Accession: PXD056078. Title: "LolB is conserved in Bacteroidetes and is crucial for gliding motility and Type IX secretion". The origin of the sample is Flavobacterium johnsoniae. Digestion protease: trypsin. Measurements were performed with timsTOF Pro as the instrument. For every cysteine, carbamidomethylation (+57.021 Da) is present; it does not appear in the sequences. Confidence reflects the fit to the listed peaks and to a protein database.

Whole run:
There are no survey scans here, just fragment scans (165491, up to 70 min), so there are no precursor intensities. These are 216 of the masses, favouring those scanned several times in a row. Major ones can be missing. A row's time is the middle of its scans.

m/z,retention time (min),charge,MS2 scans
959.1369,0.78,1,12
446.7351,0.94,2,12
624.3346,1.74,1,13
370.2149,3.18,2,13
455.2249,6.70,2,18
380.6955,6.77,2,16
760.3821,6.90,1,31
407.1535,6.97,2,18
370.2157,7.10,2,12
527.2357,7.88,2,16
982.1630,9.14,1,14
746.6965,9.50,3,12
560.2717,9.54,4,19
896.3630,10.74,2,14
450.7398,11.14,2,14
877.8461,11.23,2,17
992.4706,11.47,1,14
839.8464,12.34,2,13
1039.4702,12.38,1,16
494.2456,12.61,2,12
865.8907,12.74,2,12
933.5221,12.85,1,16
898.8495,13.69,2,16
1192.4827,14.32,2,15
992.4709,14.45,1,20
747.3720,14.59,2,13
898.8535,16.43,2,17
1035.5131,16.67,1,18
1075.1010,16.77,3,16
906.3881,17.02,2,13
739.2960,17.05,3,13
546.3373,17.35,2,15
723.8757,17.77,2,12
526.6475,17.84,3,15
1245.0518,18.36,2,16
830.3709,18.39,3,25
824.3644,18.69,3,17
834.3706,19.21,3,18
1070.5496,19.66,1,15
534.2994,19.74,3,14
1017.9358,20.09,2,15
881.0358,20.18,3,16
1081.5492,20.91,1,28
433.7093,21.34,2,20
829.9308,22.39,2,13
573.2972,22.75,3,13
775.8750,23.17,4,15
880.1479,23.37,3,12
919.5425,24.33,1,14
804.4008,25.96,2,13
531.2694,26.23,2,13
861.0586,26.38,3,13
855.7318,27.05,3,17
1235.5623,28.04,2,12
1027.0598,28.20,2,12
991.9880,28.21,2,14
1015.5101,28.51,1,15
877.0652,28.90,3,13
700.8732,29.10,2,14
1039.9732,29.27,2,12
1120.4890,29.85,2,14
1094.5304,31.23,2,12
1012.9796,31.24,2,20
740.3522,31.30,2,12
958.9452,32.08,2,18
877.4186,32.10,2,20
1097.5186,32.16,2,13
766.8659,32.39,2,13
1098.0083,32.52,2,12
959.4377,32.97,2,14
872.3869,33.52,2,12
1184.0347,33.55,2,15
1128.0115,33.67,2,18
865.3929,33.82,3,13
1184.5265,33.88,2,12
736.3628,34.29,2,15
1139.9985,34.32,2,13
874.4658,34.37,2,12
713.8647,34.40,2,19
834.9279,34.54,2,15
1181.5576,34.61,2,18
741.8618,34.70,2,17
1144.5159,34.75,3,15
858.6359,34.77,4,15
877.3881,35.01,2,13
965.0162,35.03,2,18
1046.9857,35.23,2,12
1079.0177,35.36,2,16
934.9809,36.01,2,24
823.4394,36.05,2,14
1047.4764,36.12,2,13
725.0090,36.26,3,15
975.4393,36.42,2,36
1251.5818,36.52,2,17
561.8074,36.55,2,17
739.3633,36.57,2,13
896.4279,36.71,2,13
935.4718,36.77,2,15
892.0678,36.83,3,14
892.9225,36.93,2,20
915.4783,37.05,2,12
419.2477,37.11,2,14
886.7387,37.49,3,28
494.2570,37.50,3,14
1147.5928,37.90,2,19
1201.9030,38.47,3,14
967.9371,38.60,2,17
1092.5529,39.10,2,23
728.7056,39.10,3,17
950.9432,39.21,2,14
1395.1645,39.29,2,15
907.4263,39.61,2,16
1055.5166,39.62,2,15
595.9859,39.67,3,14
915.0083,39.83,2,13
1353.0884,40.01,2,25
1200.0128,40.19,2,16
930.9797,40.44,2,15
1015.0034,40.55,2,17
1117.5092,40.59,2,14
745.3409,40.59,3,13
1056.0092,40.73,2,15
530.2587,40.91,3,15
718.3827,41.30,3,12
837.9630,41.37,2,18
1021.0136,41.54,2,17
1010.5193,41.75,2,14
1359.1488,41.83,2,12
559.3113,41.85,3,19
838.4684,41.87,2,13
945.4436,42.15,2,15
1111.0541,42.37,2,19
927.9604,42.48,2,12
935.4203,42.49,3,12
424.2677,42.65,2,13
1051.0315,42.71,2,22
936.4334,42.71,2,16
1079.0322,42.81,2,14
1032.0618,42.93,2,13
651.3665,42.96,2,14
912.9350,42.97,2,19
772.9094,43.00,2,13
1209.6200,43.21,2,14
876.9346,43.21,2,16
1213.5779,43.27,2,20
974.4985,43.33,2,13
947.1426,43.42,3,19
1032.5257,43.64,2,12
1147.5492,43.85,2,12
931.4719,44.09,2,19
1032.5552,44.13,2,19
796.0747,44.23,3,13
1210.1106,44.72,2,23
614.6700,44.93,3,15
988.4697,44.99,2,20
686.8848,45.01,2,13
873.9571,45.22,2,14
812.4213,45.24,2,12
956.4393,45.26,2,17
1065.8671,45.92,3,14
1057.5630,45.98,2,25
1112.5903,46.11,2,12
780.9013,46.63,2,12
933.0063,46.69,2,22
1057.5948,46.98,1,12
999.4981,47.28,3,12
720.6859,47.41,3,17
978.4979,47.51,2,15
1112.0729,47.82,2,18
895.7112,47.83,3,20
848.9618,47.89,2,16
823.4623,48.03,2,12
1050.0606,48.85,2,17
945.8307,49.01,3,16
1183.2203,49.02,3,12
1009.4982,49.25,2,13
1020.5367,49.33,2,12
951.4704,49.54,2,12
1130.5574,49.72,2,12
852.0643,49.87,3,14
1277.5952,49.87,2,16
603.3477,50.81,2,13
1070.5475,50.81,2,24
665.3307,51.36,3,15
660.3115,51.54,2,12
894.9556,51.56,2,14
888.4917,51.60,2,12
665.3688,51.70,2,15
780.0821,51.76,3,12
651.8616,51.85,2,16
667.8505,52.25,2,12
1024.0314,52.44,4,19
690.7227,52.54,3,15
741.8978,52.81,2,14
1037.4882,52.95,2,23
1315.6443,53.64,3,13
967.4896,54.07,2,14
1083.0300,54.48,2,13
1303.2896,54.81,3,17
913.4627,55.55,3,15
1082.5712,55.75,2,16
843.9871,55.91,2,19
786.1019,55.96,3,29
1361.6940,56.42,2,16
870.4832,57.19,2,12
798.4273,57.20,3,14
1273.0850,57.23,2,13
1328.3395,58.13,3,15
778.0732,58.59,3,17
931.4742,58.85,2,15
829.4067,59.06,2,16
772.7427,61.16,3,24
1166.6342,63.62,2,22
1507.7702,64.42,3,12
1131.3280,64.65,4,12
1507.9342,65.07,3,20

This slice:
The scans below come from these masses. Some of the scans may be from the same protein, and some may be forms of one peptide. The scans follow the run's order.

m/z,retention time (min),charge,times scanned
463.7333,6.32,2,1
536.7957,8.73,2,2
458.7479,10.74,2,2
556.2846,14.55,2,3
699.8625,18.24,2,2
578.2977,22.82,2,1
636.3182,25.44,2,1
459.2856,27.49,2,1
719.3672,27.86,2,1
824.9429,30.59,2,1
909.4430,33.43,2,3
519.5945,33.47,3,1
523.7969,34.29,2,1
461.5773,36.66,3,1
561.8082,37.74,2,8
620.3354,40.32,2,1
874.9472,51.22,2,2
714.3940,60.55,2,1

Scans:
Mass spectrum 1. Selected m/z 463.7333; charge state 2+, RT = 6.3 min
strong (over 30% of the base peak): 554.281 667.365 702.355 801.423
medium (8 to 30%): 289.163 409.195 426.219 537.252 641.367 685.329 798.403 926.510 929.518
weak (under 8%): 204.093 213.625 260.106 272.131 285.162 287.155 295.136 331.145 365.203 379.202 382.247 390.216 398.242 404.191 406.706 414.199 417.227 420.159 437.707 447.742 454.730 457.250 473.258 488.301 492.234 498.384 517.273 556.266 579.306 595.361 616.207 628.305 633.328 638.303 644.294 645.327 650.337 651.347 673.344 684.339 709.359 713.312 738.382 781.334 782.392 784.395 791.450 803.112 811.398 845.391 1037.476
Ions assigned:
260.106  b3
272.131  y2-NH3
289.163  y2
409.195  y3-NH3
426.219  y3
454.730  prec-H2O++
537.252  y4-NH3
554.281  y4
638.303  b6
650.337  y5-NH3
667.365  y5
798.403  y6
Best candidate: GAMLQHNR
Confidence: 0.99
Competing matches: none close

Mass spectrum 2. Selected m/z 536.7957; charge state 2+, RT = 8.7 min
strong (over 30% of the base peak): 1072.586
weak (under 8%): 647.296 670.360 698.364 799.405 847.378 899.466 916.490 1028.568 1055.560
Ions assigned:
670.360  a6
698.364  b6
799.405  b7
899.466  y8-NH3
916.490  y8
1072.586  prec
Best candidate: RQQVGETVR
Confidence: 0.90
Competing matches: none close

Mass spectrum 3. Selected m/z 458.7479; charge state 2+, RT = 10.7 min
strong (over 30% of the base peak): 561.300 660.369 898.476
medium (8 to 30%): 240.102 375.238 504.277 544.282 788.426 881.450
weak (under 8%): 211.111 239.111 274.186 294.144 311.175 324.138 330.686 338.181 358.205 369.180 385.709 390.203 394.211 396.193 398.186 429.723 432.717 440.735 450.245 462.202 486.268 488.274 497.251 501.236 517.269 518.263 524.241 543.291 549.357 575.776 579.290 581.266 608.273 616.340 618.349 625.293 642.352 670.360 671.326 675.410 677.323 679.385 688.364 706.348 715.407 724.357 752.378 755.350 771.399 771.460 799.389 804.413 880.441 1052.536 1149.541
Ions assigned:
239.111  b2-H2O
240.102  b2-NH3
274.186  y2
330.686  y6++
338.181  b3-H2O
358.205  y3-NH3
375.238  y3
385.709  y7-H2O++
396.193  b4-NH3
486.268  y4-H2O
504.277  y4
524.241  b5-H2O
543.291  y5-H2O
561.300  y5
625.293  b6-H2O
642.352  y6-H2O
660.369  y6
724.357  b7-H2O
771.399  y7-NH3
788.426  y7
Best candidate: QQVGETVR
Confidence: 0.99
Competing matches: none close

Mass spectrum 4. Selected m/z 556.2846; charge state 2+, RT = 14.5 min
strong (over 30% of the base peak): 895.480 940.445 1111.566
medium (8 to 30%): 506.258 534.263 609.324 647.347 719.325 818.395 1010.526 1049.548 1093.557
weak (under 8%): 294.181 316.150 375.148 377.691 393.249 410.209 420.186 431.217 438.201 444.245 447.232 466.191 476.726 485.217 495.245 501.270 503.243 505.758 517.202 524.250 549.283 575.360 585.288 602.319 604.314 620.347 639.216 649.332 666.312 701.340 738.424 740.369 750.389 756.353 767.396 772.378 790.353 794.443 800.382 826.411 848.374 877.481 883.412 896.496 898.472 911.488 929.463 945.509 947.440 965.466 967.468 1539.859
Ions assigned:
294.181  y2
316.150  int TDV
375.148  b4
393.249  y3
444.245  int KTDV
503.243  b5
505.758  y9++
609.324  y5
719.325  b7
794.443  y7
800.382  b8-H2O
818.395  b8
877.481  y8-H2O
895.480  y8
947.440  b9-H2O
965.466  b9
1010.526  y9
1111.566  prec
Best candidate: TDTGKTDVFK
Confidence: 0.99
Competing matches: none close

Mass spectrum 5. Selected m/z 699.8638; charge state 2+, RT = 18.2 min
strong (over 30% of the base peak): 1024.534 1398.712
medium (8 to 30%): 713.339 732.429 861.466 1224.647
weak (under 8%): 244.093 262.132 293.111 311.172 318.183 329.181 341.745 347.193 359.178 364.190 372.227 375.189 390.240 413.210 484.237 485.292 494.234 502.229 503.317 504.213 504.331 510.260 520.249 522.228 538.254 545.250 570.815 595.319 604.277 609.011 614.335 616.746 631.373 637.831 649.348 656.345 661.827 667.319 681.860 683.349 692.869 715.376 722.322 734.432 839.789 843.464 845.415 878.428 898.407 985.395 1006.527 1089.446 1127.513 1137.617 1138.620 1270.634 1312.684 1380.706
Ions assigned:
244.093  b3-H2O
347.193  a4
364.190  int SLY
372.227  y3-H2O
375.189  b4
390.240  y3
503.317  y4
510.260  a5
520.249  b5-H2O
538.254  b5
631.373  y5
656.345  y11++
732.429  y6
843.464  y7-H2O
861.466  y7
1006.527  y8-H2O
1024.534  y8
1137.617  y9
1138.620  y9 13C
1224.647  y10
1398.712  prec
Best candidate: SSSLYETQIKDK
Confidence: 0.99
Competing matches: none close

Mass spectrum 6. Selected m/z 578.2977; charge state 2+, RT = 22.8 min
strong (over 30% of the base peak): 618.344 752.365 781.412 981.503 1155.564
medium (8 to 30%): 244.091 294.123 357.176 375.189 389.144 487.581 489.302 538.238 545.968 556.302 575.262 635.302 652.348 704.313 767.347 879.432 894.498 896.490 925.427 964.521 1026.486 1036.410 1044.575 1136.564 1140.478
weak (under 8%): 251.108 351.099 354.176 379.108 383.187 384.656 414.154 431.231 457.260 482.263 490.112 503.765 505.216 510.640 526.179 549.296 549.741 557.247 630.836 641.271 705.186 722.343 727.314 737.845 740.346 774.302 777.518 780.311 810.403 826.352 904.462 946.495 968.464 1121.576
Against scan 5, this peptide measures about 243.13 Da lighter. Recurring here: that scan's b4. Shifted by that mass: that scan's y6 to 489.302 (y4 here), y7 to 618.344 (y5 here), y8 to 781.412 (y6 here), y9 to 894.498 (y7 here).
Ions assigned:
244.091  b3-H2O
357.176  b4-H2O
375.189  b4
482.263  y8-H2O++
489.302  y4
618.344  y5
781.412  y6
894.498  y7
Best candidate: SSSLYETQIK
Confidence: 0.90
Competing matches: none close

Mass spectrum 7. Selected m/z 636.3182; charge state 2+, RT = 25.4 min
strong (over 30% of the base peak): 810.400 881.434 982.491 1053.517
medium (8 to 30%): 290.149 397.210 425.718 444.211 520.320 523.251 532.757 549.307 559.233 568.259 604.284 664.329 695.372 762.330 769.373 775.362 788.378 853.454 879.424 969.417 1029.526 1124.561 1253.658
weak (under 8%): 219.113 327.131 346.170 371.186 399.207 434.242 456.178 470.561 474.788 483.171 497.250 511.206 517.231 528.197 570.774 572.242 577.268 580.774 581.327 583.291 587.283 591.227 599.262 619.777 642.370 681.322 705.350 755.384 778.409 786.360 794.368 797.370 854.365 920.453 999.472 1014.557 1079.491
Ions assigned:
219.113  b2
290.149  b3
397.210  y3
577.268  b6
581.327  y5
695.372  y6
762.330  b8
810.400  y7
881.434  y8
982.491  y9
1053.517  y10
1124.561  y11
Best candidate: FAATADNAISYK
Confidence: 0.99
Competing matches: none close

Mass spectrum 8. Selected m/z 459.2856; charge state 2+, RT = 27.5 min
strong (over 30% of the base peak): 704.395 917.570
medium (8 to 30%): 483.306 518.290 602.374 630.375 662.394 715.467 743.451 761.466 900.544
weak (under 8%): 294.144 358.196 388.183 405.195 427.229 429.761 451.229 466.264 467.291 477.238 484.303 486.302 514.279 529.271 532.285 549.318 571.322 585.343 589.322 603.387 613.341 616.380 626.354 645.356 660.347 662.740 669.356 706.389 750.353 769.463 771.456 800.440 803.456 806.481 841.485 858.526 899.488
Ions assigned:
483.306  b4
532.285  y4-NH3
549.318  y4
602.374  a5
613.341  b5-NH3
630.375  b5
662.394  y5
715.467  a6
743.451  b6
761.466  y6
917.570  prec
Best candidate: RVINFLR
Confidence: 0.99
Competing matches: none close

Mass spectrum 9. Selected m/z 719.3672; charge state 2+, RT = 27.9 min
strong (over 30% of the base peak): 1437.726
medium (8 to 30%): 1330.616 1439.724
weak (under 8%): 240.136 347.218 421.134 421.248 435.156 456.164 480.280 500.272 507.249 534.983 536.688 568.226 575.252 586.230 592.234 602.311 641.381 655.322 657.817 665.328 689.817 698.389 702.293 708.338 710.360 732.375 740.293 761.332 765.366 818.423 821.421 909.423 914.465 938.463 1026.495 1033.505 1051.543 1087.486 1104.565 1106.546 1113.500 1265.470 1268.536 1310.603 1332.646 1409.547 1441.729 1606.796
Ions assigned:
240.136  b2-H2O
500.272  b4
655.322  y11++
665.328  y5
710.360  prec-H2O++
938.463  y8
1051.543  y9
1437.726  prec
Best candidate: KEEITATEDVFR
Confidence: 0.90
Competing matches: none close

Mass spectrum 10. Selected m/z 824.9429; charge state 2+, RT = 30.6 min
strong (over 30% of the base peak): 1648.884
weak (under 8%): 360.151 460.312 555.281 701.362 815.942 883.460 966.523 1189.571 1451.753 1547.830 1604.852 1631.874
Ions assigned:
460.312  y4
555.281  b5
701.362  b12++
815.942  prec-H2O++
966.523  y8
1189.571  b10
1547.830  y13
1648.884  prec
Best candidate: TPIENKFETEIVTK
Confidence: 0.90
Competing matches: none close

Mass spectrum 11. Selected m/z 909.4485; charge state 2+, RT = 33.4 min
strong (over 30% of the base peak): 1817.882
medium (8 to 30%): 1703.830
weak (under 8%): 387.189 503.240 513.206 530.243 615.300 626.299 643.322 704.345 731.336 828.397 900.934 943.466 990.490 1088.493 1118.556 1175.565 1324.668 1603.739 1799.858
Ions assigned:
513.206  b6-NH3
530.243  b6
626.299  b7-NH3
643.322  b7
704.345  y6
828.397  b10
900.934  prec-NH3++
990.490  y9
1118.556  y11
1175.565  y12
1703.830  y18
1817.882  prec
Best candidate: NPGGGFLGGASAQEESLAR
Confidence: 0.90
Competing matches: none close

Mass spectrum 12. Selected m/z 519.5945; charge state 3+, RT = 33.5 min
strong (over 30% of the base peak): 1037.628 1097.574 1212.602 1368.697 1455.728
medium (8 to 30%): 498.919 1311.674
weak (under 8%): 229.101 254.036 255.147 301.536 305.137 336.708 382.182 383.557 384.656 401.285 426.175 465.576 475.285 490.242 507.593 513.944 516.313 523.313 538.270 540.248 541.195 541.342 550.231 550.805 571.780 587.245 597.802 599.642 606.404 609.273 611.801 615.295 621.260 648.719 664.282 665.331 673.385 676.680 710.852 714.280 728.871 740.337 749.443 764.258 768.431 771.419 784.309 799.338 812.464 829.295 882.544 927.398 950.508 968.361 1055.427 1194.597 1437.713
Ions assigned:
336.708  y5++
401.285  y3
516.313  y4
541.195  int DFYD
597.802  y9-H2O++
950.508  y7
1097.574  y8
1194.597  y9-H2O
1212.602  y9
1311.674  y10
1368.697  y11
1437.713  y12-H2O
1455.728  y12
Best candidate: TSGVDFYDRDIIR
Confidence: 0.99
Competing matches: none close

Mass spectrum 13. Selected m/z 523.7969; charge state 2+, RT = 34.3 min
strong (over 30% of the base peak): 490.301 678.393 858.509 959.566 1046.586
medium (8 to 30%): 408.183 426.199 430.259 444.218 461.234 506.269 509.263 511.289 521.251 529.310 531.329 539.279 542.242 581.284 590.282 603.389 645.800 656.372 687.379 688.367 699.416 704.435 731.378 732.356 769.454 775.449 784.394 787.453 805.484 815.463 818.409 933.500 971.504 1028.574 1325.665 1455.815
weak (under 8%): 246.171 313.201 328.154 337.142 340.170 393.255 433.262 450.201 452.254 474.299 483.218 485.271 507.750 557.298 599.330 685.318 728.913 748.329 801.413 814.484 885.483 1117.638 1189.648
Ions assigned:
393.255  y3
426.199  b5-H2O
490.301  y4
539.279  b6-H2O
557.298  b6
603.389  y5
704.435  y6
769.454  y7-H2O
801.413  b8
858.509  y8
959.566  y9
1046.586  prec
Best candidate: STAT(-18.01)TIPFVK
Confidence: 0.35
Competing matches: ST(-18.01)ATTIPFVK (confidence 0.30); S(-18.01)TATTIPFVK (confidence 0.10)
The doubt is over which residue is modified.

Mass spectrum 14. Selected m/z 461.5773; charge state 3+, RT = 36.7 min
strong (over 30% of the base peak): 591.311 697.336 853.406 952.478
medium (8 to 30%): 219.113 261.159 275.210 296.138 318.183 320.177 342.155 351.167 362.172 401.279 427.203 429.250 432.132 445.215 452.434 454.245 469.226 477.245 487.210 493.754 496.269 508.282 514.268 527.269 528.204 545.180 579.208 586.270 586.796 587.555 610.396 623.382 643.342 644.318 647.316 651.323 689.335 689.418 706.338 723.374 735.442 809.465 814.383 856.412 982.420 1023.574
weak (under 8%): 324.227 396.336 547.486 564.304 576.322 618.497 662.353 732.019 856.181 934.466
Ions assigned:
275.210  y2
318.183  int VFA
362.172  int VFD
427.203  y7++
591.311  y5
706.338  y6
853.406  y7
934.466  y8-H2O
952.478  y8
Best candidate: IVFAVFDNSDKK
Confidence: 0.90
Competing matches: none close

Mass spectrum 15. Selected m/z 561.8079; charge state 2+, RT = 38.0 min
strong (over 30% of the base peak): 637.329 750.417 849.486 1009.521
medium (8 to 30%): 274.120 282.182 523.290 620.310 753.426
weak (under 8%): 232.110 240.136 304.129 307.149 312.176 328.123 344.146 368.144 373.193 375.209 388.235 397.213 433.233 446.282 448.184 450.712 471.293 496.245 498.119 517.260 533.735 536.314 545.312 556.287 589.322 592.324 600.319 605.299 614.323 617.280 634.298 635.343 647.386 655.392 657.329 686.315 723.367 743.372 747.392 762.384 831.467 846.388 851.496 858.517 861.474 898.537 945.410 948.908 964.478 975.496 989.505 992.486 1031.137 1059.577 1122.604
Ions assigned:
274.120  b2
373.193  b3
523.290  y5
600.319  b5
620.310  y6-NH3
637.329  y6
747.392  b6
750.417  y7
831.467  y8-H2O
849.486  y8
992.486  y9-NH3
1009.521  y9
1122.604  prec
Best candidate: ICVLNFASAK
Confidence: 0.99
Competing matches: none close

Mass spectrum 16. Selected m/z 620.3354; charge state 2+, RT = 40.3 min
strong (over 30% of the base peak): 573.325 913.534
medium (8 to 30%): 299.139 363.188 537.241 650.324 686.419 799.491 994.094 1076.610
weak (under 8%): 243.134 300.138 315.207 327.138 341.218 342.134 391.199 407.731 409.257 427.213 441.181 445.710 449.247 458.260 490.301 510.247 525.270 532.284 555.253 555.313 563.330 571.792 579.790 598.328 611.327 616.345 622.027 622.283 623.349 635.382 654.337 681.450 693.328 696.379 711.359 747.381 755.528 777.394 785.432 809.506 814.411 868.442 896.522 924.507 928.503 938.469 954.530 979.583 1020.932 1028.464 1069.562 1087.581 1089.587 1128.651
Ions assigned:
299.139  a2
327.138  b2
341.218  int NIL
363.188  y3
391.199  int YNI
441.181  b3
458.260  y4-H2O
537.241  b4-NH3
555.313  y5-H2O
573.325  y5
611.327  prec-H2O++
650.324  b5-NH3
686.419  y6
747.381  b6-NH3
799.491  y7
896.522  y8-NH3
913.534  y8
1076.610  y9
Best candidate: YYNILPLSEK
Confidence: 0.99
Competing matches: none close

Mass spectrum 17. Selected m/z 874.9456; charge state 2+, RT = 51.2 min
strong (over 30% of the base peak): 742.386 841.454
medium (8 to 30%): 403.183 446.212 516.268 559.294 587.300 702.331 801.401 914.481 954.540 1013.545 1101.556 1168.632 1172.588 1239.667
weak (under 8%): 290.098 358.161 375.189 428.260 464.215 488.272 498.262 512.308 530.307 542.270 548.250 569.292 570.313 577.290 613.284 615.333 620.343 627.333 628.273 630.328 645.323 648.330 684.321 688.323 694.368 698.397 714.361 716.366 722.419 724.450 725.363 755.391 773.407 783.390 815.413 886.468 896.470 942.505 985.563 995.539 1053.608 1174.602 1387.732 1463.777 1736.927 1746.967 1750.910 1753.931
Ions assigned:
446.212  b4-H2O
464.215  b4
542.270  y9-H2O++
559.294  b5-H2O
577.290  b5
630.328  b6-H2O
648.330  b6
1101.556  y9
1172.588  y10
Best candidate: NTFTIAPNDWDTILK
Confidence: 0.60
Competing matches: none close

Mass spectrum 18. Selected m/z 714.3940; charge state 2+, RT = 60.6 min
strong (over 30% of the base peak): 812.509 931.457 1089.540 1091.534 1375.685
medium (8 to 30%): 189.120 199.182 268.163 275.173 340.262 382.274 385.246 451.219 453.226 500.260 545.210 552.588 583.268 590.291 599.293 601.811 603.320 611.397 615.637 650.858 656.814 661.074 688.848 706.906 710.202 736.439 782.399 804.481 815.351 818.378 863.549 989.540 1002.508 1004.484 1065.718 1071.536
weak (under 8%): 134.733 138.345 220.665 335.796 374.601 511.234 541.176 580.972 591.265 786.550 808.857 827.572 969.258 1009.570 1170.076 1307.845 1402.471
Ions assigned: -
Best candidate: unidentified

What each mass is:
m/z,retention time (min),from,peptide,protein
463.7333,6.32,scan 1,GAMLQHNR,Microbial-type PARG catalytic domain-containing protein (A5FLY2)
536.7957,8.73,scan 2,RQQVGETVR,mraY
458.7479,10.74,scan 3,QQVGETVR,mraY
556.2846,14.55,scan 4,TDTGKTDVFK,mraY
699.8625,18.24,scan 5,SSSLYETQIKDK,Microbial-type PARG catalytic domain-containing protein (A5FLY2)
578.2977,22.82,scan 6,SSSLYETQIK,Microbial-type PARG catalytic domain-containing protein (A5FLY2)
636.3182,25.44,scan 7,FAATADNAISYK,"Beta-glucanase, GH16 family (A0A1M5P0C6)"
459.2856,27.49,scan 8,RVINFLR,mraY
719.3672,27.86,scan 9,KEEITATEDVFR,Microbial-type PARG catalytic domain-containing protein (A5FLY2)
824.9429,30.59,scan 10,TPIENKFETEIVTK,Microbial-type PARG catalytic domain-containing protein (A5FLY2)
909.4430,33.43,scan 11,NPGGGFLGGASAQEESLAR,Microbial-type PARG catalytic domain-containing protein (A5FLY2)
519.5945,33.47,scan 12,TSGVDFYDRDIIR,DUF2490 domain-containing protein (A5FIQ0)
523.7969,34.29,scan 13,STAT(-18.01)TIPFVK (only a guess),"mraY, if the peptide is right"
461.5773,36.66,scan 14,IVFAVFDNSDKK,Microbial-type PARG catalytic domain-containing protein (A5FLY2)
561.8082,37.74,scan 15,ICVLNFASAK,Microbial-type PARG catalytic domain-containing protein (A5FLY2)
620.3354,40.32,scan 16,YYNILPLSEK,DUF2490 domain-containing protein (A5FIQ0)
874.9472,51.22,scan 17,NTFTIAPNDWDTILK (uncertain),"Microbial-type PARG catalytic domain-containing protein (A5FLY2), if the peptide is right"
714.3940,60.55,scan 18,unknown,-

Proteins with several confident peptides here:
- Scans 1, 5, 6, 9, 10, 11, 14 and 15: 8 peptides of Microbial-type PARG catalytic domain-containing protein (Fjoh_0754, A5FLY2). These scans cover residues 56-69, 85-125, 177-196 and 250-261 of its 272 residues. Scan 17 may belong here too.
- Scans 2, 3, 4 and 8: 4 peptides of Phospho-N-acetylmuramoyl-pentapeptide-transferase (mraY, A5FIY0). These scans cover residues 45-60 and 160-169 of its 410 residues. Scan 13 may belong here too.
- Scans 12 and 16: 2 peptides of DUF2490 domain-containing protein (Fjoh_1881, A5FIQ0). These scans cover residues 35-44 and 222-234 of its 245 residues.